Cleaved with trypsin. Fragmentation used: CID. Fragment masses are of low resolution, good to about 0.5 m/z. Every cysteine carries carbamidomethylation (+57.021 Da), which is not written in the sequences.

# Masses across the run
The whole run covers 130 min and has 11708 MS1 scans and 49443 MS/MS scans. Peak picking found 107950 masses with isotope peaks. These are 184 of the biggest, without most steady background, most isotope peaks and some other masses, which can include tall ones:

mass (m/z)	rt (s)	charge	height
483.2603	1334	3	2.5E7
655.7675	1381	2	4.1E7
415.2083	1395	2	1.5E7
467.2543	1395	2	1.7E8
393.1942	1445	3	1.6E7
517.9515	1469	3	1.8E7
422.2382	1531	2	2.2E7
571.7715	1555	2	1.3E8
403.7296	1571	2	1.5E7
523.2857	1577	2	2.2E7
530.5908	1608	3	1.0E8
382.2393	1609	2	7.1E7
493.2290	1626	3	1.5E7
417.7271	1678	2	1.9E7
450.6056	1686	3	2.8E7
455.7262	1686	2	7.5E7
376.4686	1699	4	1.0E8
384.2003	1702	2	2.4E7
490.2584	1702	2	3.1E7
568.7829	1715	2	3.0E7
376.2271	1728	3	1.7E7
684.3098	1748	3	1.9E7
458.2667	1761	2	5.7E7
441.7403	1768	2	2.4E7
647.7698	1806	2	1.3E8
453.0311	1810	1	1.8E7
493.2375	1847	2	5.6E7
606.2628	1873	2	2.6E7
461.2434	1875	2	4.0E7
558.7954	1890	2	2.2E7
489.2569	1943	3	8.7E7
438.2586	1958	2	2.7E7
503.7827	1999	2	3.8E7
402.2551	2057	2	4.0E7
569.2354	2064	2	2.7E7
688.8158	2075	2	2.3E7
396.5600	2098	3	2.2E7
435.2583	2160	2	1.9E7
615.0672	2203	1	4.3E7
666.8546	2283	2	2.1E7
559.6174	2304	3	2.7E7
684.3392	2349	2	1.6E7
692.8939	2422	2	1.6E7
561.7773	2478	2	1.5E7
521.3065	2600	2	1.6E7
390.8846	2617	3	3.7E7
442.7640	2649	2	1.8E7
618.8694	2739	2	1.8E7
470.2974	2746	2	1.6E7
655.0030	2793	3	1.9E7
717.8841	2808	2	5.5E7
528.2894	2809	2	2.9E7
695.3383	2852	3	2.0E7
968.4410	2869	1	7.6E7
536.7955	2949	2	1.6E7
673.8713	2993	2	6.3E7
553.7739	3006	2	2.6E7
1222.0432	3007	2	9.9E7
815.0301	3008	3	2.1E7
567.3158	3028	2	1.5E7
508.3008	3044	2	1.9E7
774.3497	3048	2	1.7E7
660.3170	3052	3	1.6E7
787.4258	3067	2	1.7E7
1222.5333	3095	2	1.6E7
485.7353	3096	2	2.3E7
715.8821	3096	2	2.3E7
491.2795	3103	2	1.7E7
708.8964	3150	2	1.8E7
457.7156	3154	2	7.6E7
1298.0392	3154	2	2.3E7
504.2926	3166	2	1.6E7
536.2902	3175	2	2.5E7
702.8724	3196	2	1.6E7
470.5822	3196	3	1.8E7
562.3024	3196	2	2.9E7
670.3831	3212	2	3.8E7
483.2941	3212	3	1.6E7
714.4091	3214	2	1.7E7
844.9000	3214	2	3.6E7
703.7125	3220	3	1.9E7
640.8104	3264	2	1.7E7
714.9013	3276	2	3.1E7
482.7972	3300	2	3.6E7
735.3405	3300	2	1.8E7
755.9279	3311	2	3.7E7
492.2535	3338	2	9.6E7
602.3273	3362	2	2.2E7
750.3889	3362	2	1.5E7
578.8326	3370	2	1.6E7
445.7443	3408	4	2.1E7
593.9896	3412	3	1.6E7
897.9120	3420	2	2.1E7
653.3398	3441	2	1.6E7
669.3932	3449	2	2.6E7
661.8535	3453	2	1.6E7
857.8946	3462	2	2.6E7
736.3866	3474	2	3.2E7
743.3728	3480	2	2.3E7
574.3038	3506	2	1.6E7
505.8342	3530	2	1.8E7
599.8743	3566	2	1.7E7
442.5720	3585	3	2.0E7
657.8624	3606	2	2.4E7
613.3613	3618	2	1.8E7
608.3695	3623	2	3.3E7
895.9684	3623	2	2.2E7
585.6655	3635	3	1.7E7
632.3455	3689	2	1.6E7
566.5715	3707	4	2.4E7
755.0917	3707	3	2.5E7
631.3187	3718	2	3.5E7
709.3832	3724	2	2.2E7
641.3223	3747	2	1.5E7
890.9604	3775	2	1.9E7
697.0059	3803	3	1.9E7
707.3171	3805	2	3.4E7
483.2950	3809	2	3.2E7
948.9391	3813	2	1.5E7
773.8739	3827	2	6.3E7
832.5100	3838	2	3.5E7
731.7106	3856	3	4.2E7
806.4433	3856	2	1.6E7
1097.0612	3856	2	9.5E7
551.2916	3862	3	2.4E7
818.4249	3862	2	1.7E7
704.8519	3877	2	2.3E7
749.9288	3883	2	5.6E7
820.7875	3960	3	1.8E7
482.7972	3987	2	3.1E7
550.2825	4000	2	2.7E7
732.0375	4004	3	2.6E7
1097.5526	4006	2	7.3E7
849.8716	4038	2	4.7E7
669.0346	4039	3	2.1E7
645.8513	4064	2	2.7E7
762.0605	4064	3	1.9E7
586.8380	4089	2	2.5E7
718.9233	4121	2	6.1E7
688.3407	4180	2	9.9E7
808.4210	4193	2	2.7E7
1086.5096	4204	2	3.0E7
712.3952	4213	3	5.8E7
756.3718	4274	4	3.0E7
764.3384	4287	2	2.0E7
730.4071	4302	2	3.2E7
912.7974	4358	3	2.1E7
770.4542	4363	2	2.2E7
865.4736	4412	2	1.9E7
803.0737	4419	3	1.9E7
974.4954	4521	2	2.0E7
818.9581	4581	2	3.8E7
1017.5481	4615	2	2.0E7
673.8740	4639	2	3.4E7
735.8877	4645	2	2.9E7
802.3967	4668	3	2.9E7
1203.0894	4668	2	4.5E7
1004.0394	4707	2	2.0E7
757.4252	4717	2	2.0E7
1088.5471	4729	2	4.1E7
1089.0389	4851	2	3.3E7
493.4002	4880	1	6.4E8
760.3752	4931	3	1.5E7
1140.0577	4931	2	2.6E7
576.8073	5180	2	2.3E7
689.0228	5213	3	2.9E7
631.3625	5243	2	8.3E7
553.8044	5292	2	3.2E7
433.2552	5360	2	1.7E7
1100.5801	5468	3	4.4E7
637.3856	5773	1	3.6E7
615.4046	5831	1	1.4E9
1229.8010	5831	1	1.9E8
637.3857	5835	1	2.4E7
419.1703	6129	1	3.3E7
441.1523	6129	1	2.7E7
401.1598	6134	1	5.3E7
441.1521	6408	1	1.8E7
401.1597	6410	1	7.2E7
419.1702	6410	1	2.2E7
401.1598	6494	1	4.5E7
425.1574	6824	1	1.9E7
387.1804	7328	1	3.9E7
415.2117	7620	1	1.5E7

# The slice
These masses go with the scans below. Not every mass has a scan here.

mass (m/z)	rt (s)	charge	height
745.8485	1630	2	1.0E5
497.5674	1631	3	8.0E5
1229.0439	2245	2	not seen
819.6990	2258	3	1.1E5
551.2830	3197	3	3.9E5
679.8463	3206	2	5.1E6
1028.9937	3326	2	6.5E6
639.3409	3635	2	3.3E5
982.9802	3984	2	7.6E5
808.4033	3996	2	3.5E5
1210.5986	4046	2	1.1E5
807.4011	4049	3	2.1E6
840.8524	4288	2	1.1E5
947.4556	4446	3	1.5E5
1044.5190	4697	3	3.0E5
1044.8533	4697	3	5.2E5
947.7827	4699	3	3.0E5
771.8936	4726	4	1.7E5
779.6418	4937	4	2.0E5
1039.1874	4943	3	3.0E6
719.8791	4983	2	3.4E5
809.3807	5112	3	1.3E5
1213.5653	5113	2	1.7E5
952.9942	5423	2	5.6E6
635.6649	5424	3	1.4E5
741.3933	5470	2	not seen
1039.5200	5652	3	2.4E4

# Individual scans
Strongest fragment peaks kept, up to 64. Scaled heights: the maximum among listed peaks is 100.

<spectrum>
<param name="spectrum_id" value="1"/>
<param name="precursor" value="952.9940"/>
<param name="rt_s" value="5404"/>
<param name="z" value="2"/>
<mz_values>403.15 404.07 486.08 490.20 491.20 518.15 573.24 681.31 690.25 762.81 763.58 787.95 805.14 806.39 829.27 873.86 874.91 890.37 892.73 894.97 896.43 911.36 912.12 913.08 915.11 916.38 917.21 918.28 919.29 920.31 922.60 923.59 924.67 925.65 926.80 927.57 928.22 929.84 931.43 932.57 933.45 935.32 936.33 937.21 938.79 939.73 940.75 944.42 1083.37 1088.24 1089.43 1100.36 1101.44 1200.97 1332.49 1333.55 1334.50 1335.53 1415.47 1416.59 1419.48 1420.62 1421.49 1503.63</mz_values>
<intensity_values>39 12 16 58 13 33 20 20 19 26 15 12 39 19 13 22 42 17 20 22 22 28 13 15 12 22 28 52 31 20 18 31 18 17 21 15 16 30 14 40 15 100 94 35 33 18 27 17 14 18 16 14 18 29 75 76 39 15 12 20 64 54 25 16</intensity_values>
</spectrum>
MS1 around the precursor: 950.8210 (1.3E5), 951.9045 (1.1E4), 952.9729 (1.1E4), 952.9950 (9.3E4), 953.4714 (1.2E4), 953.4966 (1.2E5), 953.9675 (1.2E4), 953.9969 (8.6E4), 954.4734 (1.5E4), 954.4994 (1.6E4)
ID: SALDVSPFGLIDSLSPMR, probability 99%
Ion assignments:
  403.15 y(3)
  404.07 y(3) 13C
  486.08 b(5)
  490.20 y(4)
  491.20 y(4) 13C
  573.24 b(6)
  690.25 y(6)
  805.14 y(7)
  873.86 y(16)²⁺
  918.28 y(8)
  919.29 y(8) 13C
  1088.24 y(10)
  1089.43 y(10) 13C
  1100.36 b(11)
  1332.49 y(12)
  1333.55 y(12) 13C
  1415.47 b(14)
  1419.48 y(13)
  1420.62 y(13) 13C

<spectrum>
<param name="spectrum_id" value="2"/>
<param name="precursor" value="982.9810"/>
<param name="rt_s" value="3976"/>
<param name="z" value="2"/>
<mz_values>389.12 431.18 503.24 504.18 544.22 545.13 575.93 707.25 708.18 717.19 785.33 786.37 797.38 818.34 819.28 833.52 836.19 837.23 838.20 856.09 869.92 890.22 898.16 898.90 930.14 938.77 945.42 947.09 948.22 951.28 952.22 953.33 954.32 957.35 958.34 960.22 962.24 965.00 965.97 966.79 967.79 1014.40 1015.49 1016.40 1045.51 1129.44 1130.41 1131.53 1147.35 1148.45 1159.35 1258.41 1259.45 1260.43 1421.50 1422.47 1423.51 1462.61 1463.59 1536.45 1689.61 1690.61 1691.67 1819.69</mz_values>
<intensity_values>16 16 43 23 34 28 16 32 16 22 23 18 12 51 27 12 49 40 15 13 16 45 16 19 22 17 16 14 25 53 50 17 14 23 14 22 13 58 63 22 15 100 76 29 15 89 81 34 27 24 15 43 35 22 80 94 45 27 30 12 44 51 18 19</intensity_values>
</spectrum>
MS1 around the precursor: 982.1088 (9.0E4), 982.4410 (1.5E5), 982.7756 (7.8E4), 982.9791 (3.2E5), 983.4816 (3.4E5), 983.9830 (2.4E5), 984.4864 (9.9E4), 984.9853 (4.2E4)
ID: GIEMIYEDPVTDVNIEK, probability 99%
Ion assignments:
  389.12 y(3)
  431.18 b(4)
  503.24 y(4)
  544.22 b(5)
  707.25 b(6)
  708.18 b(6) 13C
  717.19 y(6)
  818.34 y(7)
  819.28 y(7) 13C
  833.52 y(14)²⁺
  836.19 b(7)
  898.16 y(15)²⁺
  945.42 y(16)-H2O²⁺
  951.28 b(8)
  1014.40 y(9)
  1015.49 y(9) 13C
  1129.44 y(10)
  1147.35 b(10)
  1148.45 b(10) 13C
  1258.41 y(11)
  1259.45 y(11) 13C
  1421.50 y(12)
  1462.61 b(13)
  1463.59 b(13) 13C
  1689.61 b(15)
  1690.61 b(15) 13C

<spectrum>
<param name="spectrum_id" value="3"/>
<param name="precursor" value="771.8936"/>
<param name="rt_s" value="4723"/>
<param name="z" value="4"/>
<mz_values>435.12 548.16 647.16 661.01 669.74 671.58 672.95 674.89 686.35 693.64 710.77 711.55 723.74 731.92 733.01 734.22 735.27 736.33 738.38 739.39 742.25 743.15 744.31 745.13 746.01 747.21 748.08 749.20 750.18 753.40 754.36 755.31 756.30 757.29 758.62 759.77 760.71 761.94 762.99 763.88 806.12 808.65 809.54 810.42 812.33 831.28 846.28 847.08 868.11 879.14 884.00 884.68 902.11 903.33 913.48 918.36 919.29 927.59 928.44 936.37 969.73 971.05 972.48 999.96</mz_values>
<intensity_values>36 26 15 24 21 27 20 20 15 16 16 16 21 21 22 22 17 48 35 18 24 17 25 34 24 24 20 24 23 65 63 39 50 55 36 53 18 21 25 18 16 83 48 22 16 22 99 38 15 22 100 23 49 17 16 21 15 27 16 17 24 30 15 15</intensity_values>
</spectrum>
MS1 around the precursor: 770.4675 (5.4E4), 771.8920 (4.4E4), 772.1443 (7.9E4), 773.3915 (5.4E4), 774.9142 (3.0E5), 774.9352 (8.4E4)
ID: AVAAHNALVAEVEKDVNASFEQELLMER with an M+1 precursor, probability 85%
Ion assignments:
  435.12 y(3)
  548.16 y(4)
  759.77 b(15)²⁺
  846.28 b(24)³⁺
  884.00 b(25)³⁺
  902.11 b(18)²⁺
  918.36 y(7) or b(10)

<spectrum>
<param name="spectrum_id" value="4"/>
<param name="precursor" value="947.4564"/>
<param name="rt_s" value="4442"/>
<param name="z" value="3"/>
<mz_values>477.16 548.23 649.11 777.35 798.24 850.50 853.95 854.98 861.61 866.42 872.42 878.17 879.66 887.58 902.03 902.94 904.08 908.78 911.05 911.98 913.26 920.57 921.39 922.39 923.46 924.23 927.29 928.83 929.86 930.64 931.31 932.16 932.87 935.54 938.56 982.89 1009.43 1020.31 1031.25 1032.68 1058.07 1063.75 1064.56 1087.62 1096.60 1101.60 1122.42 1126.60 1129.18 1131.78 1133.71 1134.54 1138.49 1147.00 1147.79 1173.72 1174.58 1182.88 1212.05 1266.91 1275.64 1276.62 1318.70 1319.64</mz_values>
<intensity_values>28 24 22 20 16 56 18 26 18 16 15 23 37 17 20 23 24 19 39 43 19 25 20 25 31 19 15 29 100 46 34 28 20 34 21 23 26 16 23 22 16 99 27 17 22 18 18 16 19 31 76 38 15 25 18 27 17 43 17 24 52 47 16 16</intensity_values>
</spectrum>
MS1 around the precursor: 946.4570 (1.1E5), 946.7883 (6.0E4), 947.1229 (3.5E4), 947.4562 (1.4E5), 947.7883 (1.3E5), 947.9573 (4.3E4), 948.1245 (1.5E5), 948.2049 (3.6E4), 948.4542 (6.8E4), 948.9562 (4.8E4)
ID: TYHGNGINFGDGFVEVLAATQTAGESGK, probability 90%
Ion assignments:
  477.16 y(5)
  548.23 y(6)
  777.35 y(8)
  902.03 b(17)-H2O²⁺
  911.05 b(17)²⁺
  1020.31 y(11)
  1032.68 b(20)²⁺
  1087.62 b(21)-H2O²⁺
  1096.60 b(21)²⁺
  1133.71 y(12)
  1147.00 b(22)²⁺
  1173.72 b(23)-H2O²⁺
  1182.88 b(23)²⁺
  1275.64 b(25)²⁺

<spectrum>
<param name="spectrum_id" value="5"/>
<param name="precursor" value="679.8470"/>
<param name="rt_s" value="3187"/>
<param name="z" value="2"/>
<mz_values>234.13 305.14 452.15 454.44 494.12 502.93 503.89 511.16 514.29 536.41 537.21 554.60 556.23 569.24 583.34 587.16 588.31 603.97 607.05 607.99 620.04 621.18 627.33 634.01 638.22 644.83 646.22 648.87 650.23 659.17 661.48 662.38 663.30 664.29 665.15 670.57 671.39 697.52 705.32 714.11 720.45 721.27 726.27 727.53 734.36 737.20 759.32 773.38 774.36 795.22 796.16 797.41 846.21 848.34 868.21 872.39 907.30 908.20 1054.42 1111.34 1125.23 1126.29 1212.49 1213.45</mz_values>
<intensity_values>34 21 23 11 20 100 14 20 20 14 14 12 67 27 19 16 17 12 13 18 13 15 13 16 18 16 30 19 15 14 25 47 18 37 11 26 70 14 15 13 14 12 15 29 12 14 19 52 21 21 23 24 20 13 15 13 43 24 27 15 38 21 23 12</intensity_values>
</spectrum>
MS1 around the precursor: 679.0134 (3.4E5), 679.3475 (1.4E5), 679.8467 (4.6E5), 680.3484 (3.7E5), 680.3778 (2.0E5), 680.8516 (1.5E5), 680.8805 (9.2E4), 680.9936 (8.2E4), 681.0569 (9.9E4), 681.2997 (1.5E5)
ID: (-17.03)-QGADRPLWFASK, probability 99%
Ion assignments:
  234.13 y(2)
  305.14 y(3)
  452.15 y(4)
  494.12 b(5)-NH3
  502.93 y(8)²⁺
  511.16 b(5)
  621.18 y(5)-NH3
  638.22 y(5)
  848.34 y(7)
  907.30 b(8)
  908.20 b(8) 13C
  1054.42 b(9)
  1212.49 b(11)
  1213.45 b(11) 13C

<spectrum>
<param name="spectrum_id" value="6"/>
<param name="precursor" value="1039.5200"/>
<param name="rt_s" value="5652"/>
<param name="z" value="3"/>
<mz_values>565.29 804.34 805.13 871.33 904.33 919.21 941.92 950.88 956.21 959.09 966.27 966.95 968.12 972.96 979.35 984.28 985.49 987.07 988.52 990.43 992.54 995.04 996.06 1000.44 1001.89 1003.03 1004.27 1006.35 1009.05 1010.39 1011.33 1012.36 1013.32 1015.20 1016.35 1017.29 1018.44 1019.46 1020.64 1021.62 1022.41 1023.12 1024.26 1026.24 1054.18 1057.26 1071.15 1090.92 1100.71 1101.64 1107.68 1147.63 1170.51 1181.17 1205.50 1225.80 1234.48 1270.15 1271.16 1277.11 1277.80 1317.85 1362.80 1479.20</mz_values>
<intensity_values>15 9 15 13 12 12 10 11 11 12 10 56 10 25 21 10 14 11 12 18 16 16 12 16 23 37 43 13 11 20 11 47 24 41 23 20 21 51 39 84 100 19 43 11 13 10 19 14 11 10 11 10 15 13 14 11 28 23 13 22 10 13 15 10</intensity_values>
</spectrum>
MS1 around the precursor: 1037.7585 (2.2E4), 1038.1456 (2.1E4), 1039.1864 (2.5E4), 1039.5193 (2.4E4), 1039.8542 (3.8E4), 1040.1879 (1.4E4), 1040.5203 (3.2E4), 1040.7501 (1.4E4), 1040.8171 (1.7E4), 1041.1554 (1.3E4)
ID: TVPPAVPGIMFLSGGQSEEEATLNLNAMNK with an M+1 precursor, probability 30%
Ion assignments:
  565.29 b(6)
  804.34 y(7)
  1018.44 y(9)
  1270.15 b(25)²⁺
  1362.80 b(27)²⁺

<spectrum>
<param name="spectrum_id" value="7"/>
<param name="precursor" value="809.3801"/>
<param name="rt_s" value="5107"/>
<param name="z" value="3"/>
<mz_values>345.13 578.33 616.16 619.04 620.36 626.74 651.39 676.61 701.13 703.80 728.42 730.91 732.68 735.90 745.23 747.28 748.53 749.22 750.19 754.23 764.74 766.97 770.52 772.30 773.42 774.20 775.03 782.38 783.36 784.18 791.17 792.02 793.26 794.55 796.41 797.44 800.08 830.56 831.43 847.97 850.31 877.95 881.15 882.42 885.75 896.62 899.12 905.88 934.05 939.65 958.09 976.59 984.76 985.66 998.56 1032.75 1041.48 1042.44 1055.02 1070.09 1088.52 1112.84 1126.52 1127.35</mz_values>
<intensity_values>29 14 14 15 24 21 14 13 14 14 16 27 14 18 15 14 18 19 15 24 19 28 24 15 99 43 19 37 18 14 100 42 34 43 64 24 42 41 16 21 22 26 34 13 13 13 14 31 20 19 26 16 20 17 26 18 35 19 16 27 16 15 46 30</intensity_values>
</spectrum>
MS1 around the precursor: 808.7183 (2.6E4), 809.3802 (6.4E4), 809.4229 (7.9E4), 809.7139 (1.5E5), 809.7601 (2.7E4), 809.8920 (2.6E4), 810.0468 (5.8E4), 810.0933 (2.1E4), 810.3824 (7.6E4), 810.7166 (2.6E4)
ID: ANEYASMNPNFVGCVENALGIR, probability 90%
Ion assignments:
  345.13 y(3)
  619.04 b(6)-NH3
  620.36 b(11)²⁺
  749.22 b(7)-H2O
  754.23 y(7)-H2O
  766.97 b(7)
  772.30 y(7)
  773.42 y(14)²⁺
  830.56 y(15)²⁺
  881.15 b(8)
  939.65 y(17)²⁺
  984.76 b(18)²⁺
  1041.48 b(19)²⁺
  1070.09 b(20)²⁺
  1088.52 y(10)
  1126.52 b(21)²⁺

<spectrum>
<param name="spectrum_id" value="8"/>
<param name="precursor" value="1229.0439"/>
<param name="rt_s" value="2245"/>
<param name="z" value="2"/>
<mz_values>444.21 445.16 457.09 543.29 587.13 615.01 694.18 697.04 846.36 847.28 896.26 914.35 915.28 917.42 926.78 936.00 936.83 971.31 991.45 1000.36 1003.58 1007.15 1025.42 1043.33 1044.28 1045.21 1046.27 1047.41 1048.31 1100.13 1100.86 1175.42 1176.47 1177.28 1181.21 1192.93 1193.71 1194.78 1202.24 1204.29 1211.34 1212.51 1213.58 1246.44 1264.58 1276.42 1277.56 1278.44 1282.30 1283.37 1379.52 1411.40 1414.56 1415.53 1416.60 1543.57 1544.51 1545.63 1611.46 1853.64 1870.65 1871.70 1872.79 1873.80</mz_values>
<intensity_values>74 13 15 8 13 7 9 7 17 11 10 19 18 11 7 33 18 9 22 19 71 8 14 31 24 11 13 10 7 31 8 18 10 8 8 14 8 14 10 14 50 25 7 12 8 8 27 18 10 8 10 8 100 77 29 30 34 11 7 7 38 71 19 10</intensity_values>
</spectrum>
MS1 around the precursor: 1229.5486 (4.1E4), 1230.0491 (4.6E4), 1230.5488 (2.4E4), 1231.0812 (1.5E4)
ID: EEAEQPTEEPAAEEASSEVPAEK, probability 99%
Ion assignments:
  444.21 y(4)
  445.16 y(4) 13C
  543.29 y(5)
  587.13 b(5)
  846.36 y(8)
  847.28 y(8) 13C
  896.26 b(8)-H2O
  914.35 b(8)
  917.42 y(9)
  926.78 y(18)-H2O²⁺
  936.00 y(18)²⁺
  1000.36 y(19)²⁺
  1025.42 b(9)-H2O
  1043.33 b(9)
  1044.28 b(9) 13C
  1046.27 y(10)
  1047.41 y(10) 13C
  1100.13 y(21)²⁺
  1175.42 y(11)
  1176.47 y(11) 13C
  1211.34 b(11)
  1212.51 b(11) 13C
  1246.44 y(12)
  1264.58 b(12)-H2O
  1282.30 b(12)
  1283.37 b(12) 13C
  1411.40 b(13)
  1414.56 y(14)
  1415.53 y(14) 13C
  1543.57 y(15)
  1544.51 y(15) 13C
  1611.46 b(15)
  1853.64 y(18)-NH3
  1870.65 y(18)

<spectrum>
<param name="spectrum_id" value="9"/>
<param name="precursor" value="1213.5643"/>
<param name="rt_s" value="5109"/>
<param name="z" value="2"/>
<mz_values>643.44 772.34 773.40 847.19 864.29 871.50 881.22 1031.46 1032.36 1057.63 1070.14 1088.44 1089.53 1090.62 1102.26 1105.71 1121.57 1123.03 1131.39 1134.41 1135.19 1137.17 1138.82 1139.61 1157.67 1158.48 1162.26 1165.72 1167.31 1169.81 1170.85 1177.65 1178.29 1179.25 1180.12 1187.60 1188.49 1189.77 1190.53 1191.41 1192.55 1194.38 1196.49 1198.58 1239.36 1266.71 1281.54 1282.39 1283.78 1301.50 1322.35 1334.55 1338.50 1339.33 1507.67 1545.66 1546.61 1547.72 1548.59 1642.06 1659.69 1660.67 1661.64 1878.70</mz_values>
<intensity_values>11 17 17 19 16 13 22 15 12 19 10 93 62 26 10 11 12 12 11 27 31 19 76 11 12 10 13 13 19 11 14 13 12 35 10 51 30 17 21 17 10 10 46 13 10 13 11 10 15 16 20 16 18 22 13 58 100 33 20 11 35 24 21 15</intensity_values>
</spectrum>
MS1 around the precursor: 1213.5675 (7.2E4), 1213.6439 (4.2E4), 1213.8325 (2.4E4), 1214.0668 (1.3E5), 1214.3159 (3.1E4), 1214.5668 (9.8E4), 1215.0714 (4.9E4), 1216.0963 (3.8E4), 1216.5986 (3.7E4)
Same neutral mass as scan 7, at another charge and at about the same time. The peaks in common include scan 7's b(8), y(7), y(10) and y(14)²⁺.
ID: ANEYASMNPNFVGCVENALGIR, probability 90%
Ion assignments:
  772.34 y(7)
  773.40 y(14)²⁺
  864.29 b(8)-NH3
  871.50 y(8)
  881.22 b(8)
  1031.46 y(9)
  1032.36 y(9) 13C
  1088.44 y(10)
  1089.53 y(10) 13C
  1187.60 y(11)
  1188.49 y(11) 13C
  1239.36 b(11)
  1334.55 y(12)
  1338.50 b(12)
  1545.66 y(14)
  1659.69 y(15)
  1660.67 y(15) 13C

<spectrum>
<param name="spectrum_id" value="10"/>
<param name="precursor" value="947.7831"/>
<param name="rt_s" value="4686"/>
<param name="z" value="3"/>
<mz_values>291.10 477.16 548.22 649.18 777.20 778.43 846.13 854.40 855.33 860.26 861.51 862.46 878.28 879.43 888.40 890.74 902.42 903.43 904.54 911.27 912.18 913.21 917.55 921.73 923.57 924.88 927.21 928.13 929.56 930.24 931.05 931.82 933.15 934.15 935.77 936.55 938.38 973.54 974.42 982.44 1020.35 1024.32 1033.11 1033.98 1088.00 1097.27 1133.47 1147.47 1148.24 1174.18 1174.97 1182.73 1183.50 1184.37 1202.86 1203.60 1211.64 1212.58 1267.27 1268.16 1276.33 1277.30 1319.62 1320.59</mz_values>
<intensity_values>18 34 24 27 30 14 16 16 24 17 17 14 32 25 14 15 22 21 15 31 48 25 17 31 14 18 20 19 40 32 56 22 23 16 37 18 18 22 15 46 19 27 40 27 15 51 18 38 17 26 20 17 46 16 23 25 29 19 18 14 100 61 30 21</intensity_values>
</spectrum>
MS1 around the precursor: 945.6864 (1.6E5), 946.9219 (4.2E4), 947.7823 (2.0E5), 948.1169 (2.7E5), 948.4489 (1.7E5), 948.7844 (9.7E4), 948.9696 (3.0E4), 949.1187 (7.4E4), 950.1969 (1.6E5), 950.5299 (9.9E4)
Against scan 4, this peptide measures about 0.98 Da heavier. The peaks in common include that scan's b(17)²⁺, b(20)²⁺, b(22)²⁺, y(5), y(6), y(8), y(11) and y(12).
ID: TYHGN(+0.98)GINFGDGFVEVLAATQTAGESGK, probability 60%; or TYHGNGIN(+0.98)FGDGFVEVLAATQTAGESGK, probability 10%
Ion assignments (best match):
  291.10 y(3)
  477.16 y(5)
  548.22 y(6)
  649.18 y(7)
  777.20 y(8)
  860.26 y(9)-H2O
  878.28 y(9)
  890.74 y(18)²⁺
  902.42 b(17)-H2O²⁺
  911.27 b(17)²⁺
  973.54 b(19)-H2O²⁺
  982.44 b(19)²⁺
  1020.35 y(11)
  1033.11 b(20)²⁺
  1088.00 b(21)-H2O²⁺
  1097.27 b(21)²⁺
  1133.47 y(12)
  1147.47 b(22)²⁺
  1174.18 b(23)-H2O²⁺
  1211.64 b(24)²⁺ or y(25)-H2O²⁺
  1276.33 b(25)²⁺
  1319.62 b(26)²⁺

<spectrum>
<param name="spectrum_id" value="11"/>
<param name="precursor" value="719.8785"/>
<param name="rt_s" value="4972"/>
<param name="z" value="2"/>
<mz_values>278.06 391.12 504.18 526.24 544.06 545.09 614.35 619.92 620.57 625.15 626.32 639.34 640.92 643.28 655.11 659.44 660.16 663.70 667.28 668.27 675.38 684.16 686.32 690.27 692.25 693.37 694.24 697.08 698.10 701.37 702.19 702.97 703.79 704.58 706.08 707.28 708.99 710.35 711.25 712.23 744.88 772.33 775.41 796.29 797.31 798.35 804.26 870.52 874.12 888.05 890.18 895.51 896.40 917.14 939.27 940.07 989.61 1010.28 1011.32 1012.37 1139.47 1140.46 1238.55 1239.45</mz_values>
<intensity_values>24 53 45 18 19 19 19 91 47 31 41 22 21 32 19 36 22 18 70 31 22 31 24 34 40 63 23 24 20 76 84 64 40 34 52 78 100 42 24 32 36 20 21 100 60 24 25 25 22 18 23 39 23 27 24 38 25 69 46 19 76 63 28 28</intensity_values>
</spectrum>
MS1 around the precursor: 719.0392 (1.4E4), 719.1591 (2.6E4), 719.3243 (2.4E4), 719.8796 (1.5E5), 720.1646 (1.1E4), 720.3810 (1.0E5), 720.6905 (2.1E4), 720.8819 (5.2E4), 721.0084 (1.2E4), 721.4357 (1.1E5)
ID: LSVEDVEYLLMK, probability 99%
Ion assignments:
  278.06 y(2)
  391.12 y(3)
  504.18 y(4)
  526.24 b(5)-H2O
  544.06 b(5)
  619.92 y(10)²⁺
  643.28 b(6)
  663.70 y(11)²⁺
  667.28 y(5)
  668.27 y(5) 13C
  772.33 b(7)
  796.29 y(6)
  797.31 y(6) 13C
  895.51 y(7)
  896.40 y(7) 13C
  1010.28 y(8)
  1011.32 y(8) 13C
  1139.47 y(9)
  1140.46 y(9) 13C
  1238.55 y(10)
  1239.45 y(10) 13C

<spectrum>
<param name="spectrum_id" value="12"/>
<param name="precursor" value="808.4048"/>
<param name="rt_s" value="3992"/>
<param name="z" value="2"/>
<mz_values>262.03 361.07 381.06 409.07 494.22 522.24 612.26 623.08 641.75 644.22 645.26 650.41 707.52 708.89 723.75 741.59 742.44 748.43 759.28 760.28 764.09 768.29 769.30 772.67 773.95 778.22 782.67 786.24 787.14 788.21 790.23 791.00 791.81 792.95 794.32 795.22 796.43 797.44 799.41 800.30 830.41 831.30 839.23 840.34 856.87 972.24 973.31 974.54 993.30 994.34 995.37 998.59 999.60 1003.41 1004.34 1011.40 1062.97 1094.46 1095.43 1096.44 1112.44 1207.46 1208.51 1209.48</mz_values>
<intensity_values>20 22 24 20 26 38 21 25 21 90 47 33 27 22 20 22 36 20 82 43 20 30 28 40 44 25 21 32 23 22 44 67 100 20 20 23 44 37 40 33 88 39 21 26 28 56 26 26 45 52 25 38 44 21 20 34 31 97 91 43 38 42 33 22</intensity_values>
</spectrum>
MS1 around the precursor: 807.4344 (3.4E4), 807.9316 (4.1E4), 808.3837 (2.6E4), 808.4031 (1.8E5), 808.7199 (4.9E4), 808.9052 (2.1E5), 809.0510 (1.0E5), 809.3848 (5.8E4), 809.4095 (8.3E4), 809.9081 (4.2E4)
ID: GFGFITYADPSVVDK, probability 99%
Ion assignments:
  262.03 y(2) or b(3)
  361.07 y(3)
  381.06 a(4)
  409.07 b(4)
  494.22 a(5)
  522.24 b(5)
  623.08 b(6)
  644.22 y(6)
  645.26 y(6) 13C
  759.28 y(7)
  760.28 y(7) 13C
  768.29 b(7)-H2O
  786.24 b(7)
  799.41 precursor-H2O²⁺
  830.41 y(8)
  831.30 y(8) 13C
  839.23 b(8)-H2O
  972.24 b(9)
  973.31 b(9) 13C
  993.30 y(9)
  1094.46 y(10)
  1207.46 y(11)
  1208.51 y(11) 13C

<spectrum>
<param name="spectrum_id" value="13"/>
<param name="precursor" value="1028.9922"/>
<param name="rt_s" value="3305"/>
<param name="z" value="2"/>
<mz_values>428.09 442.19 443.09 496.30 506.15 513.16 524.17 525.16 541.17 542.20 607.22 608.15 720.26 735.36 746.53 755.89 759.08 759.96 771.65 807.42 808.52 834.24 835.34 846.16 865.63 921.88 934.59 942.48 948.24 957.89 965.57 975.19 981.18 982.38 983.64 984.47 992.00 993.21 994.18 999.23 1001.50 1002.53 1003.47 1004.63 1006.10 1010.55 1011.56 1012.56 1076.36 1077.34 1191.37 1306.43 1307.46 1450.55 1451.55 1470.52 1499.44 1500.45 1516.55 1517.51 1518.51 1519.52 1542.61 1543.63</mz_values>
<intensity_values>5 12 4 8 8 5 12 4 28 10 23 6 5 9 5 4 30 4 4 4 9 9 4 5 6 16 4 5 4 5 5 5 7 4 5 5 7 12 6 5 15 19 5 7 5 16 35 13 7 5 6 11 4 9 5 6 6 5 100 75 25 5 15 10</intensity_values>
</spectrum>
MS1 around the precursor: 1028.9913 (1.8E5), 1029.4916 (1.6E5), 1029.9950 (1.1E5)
ID: VDLNVPLDDNQNITDDTR, probability 99%
Ion assignments:
  442.19 b(4)
  443.09 b(4) 13C
  506.15 y(4)
  513.16 a(5)
  524.17 b(5)-NH3
  525.16 b(5)-NH3 13C
  541.17 b(5)
  542.20 b(5) 13C
  607.22 y(5)
  608.15 y(5) 13C
  720.26 y(6)
  759.08 y(13)²⁺
  808.52 y(14)²⁺
  834.24 y(7)
  835.34 y(7) 13C
  921.88 y(16)²⁺
  1076.36 y(9)
  1191.37 y(10)
  1306.43 y(11)
  1307.46 y(11) 13C
  1450.55 b(13)
  1451.55 b(13) 13C
  1516.55 y(13)
  1517.51 y(13) 13C

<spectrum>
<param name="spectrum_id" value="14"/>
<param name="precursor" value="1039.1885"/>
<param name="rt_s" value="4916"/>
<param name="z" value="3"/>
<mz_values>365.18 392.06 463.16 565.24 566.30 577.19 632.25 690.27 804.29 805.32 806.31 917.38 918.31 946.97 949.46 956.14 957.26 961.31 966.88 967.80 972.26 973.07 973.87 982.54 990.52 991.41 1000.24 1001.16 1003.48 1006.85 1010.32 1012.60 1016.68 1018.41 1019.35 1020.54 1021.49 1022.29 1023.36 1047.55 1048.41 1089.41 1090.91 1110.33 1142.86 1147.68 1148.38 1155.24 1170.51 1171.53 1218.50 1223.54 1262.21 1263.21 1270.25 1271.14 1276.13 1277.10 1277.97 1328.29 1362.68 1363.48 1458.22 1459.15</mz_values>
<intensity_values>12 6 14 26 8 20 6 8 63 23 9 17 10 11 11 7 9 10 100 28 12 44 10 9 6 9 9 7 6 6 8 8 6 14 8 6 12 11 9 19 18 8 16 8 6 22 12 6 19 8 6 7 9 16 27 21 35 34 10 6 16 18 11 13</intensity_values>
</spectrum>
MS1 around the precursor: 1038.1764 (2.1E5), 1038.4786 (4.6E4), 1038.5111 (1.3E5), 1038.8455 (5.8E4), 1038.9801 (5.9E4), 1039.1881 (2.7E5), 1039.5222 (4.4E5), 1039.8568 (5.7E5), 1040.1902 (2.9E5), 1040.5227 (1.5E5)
ID: TVPPAVPGIMFLSGGQSEEEATLNLNAMNK, probability 90%
Ion assignments:
  392.06 y(3)
  463.16 y(4)
  565.24 b(6)
  566.30 b(6) 13C
  577.19 y(5)
  690.27 y(6)
  804.29 y(7)
  805.32 y(7) 13C
  917.38 y(8)
  918.31 y(8) 13C
  946.97 y(18)²⁺
  949.46 b(19)²⁺
  1003.48 y(19)²⁺
  1018.41 y(9)
  1019.35 y(9) 13C
  1089.41 y(10)
  1090.91 b(22)-H2O²⁺
  1147.68 b(23)-H2O²⁺
  1218.50 y(11)
  1223.54 b(12)
  1270.25 b(25)²⁺
  1276.13 y(24)²⁺
  1362.68 b(27)²⁺
  1458.22 y(28)²⁺

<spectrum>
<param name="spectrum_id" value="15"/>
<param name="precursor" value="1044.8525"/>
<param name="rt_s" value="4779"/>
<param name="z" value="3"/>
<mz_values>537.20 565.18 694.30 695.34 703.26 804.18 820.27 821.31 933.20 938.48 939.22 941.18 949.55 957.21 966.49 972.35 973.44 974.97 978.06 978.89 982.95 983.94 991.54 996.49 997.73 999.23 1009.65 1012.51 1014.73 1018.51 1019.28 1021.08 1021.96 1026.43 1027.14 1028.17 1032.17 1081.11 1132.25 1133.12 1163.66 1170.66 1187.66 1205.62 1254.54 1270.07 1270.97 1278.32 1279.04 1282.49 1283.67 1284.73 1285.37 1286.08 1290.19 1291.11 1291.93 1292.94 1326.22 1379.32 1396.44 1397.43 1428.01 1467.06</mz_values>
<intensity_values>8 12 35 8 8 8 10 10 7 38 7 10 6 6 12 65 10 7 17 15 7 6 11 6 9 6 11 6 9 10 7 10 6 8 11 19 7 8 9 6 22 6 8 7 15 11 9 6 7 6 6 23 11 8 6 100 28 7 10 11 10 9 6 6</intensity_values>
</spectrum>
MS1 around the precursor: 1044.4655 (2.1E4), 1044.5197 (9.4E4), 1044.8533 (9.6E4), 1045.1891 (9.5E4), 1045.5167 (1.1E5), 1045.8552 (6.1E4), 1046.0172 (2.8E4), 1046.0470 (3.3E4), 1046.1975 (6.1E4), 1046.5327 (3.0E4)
ID: not identified

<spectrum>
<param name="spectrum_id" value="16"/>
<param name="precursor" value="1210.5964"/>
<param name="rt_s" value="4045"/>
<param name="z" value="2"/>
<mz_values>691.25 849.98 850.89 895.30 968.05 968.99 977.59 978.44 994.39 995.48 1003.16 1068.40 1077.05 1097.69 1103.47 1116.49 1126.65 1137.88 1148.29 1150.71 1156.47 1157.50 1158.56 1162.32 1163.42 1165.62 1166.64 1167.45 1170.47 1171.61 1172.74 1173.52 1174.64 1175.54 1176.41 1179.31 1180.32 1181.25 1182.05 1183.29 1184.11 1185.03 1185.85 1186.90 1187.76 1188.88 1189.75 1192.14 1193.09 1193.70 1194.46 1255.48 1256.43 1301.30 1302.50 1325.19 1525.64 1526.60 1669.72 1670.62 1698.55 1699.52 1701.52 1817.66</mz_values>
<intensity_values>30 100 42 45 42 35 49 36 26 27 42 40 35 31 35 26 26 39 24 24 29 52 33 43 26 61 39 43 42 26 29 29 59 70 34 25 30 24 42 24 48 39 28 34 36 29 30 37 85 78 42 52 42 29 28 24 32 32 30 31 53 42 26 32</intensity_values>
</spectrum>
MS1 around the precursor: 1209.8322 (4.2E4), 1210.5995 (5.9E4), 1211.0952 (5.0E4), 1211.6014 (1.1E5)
ID: APVQAHFGELDNFVGFSDVTAAK, probability 90%
Ion assignments:
  691.25 y(7)
  895.30 y(9)
  977.59 y(18)²⁺
  994.39 y(10)
  1077.05 y(20)²⁺
  1126.65 y(21)²⁺
  1148.29 b(11)-NH3
  1165.62 b(11)
  1166.64 b(11) 13C
  1255.48 y(12)
  1256.43 y(12) 13C
  1525.64 b(14)
  1526.60 b(14) 13C
  1669.72 y(16)
  1670.62 y(16) 13C

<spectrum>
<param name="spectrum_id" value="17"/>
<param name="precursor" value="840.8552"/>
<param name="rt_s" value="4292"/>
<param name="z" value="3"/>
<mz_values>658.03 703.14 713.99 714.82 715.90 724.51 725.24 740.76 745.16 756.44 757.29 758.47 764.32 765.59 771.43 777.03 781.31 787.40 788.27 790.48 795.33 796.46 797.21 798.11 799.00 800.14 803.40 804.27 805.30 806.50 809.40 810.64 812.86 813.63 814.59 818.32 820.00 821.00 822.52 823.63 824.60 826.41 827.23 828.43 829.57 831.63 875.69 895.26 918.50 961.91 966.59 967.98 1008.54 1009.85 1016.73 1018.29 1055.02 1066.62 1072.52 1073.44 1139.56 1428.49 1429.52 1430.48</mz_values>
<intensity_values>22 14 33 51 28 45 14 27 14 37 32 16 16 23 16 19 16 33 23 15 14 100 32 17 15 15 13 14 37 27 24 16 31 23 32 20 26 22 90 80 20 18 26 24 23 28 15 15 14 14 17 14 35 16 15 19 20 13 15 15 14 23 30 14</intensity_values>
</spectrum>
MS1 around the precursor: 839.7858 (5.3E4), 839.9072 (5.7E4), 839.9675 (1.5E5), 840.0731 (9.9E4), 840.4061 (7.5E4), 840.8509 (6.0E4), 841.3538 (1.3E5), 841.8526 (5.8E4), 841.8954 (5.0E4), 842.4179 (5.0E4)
ID: not identified

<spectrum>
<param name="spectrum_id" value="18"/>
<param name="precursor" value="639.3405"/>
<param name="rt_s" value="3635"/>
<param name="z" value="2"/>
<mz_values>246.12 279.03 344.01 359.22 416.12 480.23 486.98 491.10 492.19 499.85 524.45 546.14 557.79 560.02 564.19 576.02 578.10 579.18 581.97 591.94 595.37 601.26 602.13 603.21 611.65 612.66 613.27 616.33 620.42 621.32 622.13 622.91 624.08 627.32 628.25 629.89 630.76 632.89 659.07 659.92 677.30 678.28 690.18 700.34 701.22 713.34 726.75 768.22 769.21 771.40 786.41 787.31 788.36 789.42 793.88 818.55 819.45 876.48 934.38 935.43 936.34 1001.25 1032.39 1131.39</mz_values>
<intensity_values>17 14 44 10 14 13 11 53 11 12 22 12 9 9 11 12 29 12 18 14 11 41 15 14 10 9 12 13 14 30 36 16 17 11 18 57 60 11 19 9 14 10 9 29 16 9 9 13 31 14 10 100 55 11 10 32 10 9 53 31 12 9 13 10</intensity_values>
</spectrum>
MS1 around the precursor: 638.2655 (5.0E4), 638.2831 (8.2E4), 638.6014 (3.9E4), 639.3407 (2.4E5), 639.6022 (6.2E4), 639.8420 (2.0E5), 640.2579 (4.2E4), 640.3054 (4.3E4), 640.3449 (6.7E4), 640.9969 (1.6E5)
ID: DDLFSVNAGIVK, probability 99%
Ion assignments:
  246.12 y(2)
  344.01 b(3)
  359.22 y(3)
  416.12 y(4)
  491.10 b(4)
  492.19 b(4) 13C
  524.45 y(10)²⁺
  578.10 b(5)
  579.18 b(5) 13C
  601.26 y(6)
  602.13 y(6) 13C
  629.89 precursor-H2O²⁺
  677.30 b(6)
  700.34 y(7)
  701.22 y(7) 13C
  787.31 y(8)
  788.36 y(8) 13C
  934.38 y(9)
  935.43 y(9) 13C
  1032.39 b(10)
  1131.39 b(11)

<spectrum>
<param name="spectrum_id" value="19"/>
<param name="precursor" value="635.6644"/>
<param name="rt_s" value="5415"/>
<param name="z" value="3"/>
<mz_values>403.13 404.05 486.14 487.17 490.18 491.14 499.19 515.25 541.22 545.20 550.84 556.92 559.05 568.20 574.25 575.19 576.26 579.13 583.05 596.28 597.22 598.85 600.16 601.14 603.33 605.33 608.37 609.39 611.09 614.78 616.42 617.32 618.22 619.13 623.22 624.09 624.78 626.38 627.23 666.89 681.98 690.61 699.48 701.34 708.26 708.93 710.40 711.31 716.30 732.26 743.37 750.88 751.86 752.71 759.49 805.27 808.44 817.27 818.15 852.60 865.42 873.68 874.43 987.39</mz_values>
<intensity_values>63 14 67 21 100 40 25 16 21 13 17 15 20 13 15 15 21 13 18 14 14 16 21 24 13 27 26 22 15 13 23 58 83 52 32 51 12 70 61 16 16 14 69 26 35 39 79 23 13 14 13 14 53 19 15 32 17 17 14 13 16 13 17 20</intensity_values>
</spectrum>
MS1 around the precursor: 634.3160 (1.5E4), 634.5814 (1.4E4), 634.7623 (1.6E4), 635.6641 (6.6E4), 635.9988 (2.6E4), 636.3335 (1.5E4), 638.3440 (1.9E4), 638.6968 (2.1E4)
The same neutral mass as scan 1, at another charge and at about the same time. Recurring here: that scan's b(5), y(3), y(4) and y(7).
ID: SALDVSPFGLIDSLSPMR, probability 99%
Ion assignments:
  403.13 y(3)
  404.05 y(3) 13C
  486.14 b(5)
  487.17 b(5) 13C
  490.18 y(4)
  491.14 y(4) 13C
  550.84 b(11)²⁺
  603.33 y(5)
  608.37 b(12)²⁺
  618.22 y(11)²⁺
  666.89 y(12)²⁺
  699.48 b(14)-H2O²⁺
  708.26 b(14)²⁺
  710.40 y(13)²⁺
  751.86 b(15)²⁺
  805.27 y(7)
  817.27 b(8) or y(15)²⁺
  874.43 b(9)
  987.39 b(10)

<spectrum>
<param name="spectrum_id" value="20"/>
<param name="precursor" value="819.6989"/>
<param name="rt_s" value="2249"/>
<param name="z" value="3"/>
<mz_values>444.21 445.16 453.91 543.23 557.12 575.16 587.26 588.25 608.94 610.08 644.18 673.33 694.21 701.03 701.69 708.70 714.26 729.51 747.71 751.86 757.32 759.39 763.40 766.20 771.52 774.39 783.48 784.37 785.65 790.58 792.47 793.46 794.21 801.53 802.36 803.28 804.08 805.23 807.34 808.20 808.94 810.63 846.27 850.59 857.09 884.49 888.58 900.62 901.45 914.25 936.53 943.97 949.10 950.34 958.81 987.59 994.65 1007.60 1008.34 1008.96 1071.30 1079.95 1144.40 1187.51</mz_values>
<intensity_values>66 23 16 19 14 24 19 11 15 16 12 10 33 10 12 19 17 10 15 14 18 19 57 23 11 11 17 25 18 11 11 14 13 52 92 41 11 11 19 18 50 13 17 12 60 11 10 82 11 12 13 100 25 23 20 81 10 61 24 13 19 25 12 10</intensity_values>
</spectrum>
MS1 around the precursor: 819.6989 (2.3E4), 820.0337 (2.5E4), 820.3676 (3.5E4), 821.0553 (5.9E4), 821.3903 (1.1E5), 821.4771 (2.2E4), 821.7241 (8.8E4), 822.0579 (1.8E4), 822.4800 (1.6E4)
The same neutral mass as scan 8, in a different charge state and at about the same time. Shared peaks include scan 8's b(5), b(8), y(4), y(5) and y(8).
ID: EEAEQPTEEPAAEEASSEVPAEK, probability 90%
Ion assignments:
  444.21 y(4)
  445.16 y(4) 13C
  543.23 y(5)
  587.26 b(5)
  759.39 y(7)
  846.27 y(8)
  914.25 b(8)
  1007.60 b(19)²⁺

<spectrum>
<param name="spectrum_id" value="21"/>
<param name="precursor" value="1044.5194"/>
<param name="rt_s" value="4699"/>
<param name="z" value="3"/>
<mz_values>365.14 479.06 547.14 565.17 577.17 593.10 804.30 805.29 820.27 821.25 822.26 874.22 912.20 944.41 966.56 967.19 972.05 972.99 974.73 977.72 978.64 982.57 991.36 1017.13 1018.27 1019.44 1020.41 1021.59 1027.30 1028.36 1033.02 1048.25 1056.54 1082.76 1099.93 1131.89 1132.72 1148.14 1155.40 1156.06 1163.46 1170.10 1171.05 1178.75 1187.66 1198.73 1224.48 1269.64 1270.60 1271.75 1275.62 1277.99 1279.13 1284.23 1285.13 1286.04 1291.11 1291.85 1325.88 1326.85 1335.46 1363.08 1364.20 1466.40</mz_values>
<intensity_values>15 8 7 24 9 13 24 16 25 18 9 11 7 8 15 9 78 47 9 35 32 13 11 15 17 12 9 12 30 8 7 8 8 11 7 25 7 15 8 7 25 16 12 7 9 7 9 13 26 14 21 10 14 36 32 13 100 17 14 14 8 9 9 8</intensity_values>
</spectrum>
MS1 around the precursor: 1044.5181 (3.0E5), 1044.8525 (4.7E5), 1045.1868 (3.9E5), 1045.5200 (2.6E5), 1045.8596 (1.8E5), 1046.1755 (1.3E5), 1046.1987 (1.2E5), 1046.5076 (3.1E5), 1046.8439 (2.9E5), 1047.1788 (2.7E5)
Against scan 14, the neutral mass is about 15.99 Da heavier. Shared peaks include scan 14's b(6), y(5), y(7) and y(9). Shifted by that mass, divided by the ion's charge: that scan's b(25)²⁺ to 1277.99, y(24)²⁺ to 1284.23, y(28)²⁺ to 1466.40.
ID: TVPPAVPGIM(+15.99)FLSGGQSEEEATLNLNAMNK, probability 55%
Ion assignments:
  547.14 b(6)-H2O
  565.17 b(6)
  577.17 y(5)
  804.30 y(7)
  805.29 y(7) 13C
  1018.27 y(9)
  1019.44 y(9) 13C
  1277.99 b(25)²⁺
  1284.23 y(24)²⁺
  1335.46 b(26)²⁺
  1466.40 y(28)²⁺

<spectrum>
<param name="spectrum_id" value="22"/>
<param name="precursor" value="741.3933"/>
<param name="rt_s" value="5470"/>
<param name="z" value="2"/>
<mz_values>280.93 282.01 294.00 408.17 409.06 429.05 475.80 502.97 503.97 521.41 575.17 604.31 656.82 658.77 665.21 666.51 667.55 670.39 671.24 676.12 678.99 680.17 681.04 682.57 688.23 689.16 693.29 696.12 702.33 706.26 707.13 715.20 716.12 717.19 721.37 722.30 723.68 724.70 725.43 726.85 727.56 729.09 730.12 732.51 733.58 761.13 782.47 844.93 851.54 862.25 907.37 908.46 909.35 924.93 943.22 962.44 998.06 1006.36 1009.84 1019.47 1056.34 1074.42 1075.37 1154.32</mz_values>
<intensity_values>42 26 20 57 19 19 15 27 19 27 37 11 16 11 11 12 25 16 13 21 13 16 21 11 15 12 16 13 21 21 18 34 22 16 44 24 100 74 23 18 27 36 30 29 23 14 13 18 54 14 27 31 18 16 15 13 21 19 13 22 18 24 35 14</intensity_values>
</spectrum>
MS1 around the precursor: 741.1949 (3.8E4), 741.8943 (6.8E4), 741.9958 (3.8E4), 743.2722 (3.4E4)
ID: GAAEFVWSILNFK, probability 90%
Ion assignments:
  294.00 y(2)
  408.17 y(3)
  409.06 y(3) 13C
  521.41 y(4)
  575.17 b(6)
  721.37 y(6)
  722.30 y(6) 13C
  732.51 precursor-H2O²⁺
  761.13 b(7)
  907.37 y(7)
  1006.36 y(8)
  1074.42 b(10)

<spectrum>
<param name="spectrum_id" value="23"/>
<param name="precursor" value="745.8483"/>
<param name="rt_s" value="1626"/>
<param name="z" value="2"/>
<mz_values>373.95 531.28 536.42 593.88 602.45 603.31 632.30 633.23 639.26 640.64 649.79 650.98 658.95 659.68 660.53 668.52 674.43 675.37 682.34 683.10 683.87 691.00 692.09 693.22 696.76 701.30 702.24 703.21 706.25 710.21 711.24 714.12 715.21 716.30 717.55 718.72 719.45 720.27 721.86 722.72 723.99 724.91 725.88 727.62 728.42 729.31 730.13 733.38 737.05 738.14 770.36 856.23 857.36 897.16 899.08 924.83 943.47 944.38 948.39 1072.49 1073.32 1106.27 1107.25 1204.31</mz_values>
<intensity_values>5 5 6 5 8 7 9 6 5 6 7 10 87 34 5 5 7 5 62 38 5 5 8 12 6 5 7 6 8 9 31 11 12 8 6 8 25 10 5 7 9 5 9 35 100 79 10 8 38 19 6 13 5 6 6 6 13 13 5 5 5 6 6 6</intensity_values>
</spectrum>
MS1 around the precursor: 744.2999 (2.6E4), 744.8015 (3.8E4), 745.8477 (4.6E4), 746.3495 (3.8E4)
ID: SSPFESHSTENLR, probability 99%
Ion assignments:
  531.28 y(4)
  602.45 b(11)²⁺
  632.30 y(5)
  658.95 y(11)²⁺ or b(12)²⁺
  701.30 y(6)-H2O
  719.45 y(6)
  720.27 y(6) 13C
  737.05 precursor-H2O²⁺
  856.23 y(7)
  857.36 y(7) 13C
  943.47 y(8)
  1072.49 y(9)

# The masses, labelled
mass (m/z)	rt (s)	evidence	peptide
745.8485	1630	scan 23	SSPFESHSTENLR
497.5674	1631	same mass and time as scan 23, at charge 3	SSPFESHSTENLR
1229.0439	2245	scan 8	EEAEQPTEEPAAEEASSEVPAEK
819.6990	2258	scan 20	EEAEQPTEEPAAEEASSEVPAEK
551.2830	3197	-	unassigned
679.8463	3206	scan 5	(-17.03)-QGADRPLWFASK
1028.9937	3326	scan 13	VDLNVPLDDNQNITDDTR
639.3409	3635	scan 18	DDLFSVNAGIVK
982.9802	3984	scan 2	GIEMIYEDPVTDVNIEK
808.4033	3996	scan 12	GFGFITYADPSVVDK
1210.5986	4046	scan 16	APVQAHFGELDNFVGFSDVTAAK
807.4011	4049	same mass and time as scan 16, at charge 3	APVQAHFGELDNFVGFSDVTAAK
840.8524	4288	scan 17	unassigned
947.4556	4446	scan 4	TYHGNGINFGDGFVEVLAATQTAGESGK
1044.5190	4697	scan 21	TVPPAVPGIM(+15.99)FLSGGQSEEEATLNLNAMNK (uncertain)
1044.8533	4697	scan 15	unassigned
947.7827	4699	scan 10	TYHGN(+0.98)GINFGDGFVEVLAATQTAGESGK (uncertain)
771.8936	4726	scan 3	AVAAHNALVAEVEKDVNASFEQELLMER with an M+1 precursor
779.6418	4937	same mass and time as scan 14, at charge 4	TVPPAVPGIMFLSGGQSEEEATLNLNAMNK
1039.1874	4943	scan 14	TVPPAVPGIMFLSGGQSEEEATLNLNAMNK
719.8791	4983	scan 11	LSVEDVEYLLMK
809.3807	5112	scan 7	ANEYASMNPNFVGCVENALGIR
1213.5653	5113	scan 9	ANEYASMNPNFVGCVENALGIR
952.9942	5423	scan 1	SALDVSPFGLIDSLSPMR
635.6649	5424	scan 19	SALDVSPFGLIDSLSPMR
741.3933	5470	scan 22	GAAEFVWSILNFK
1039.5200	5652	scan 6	TVPPAVPGIMFLSGGQSEEEATLNLNAMNK with an M+1 precursor (only a guess)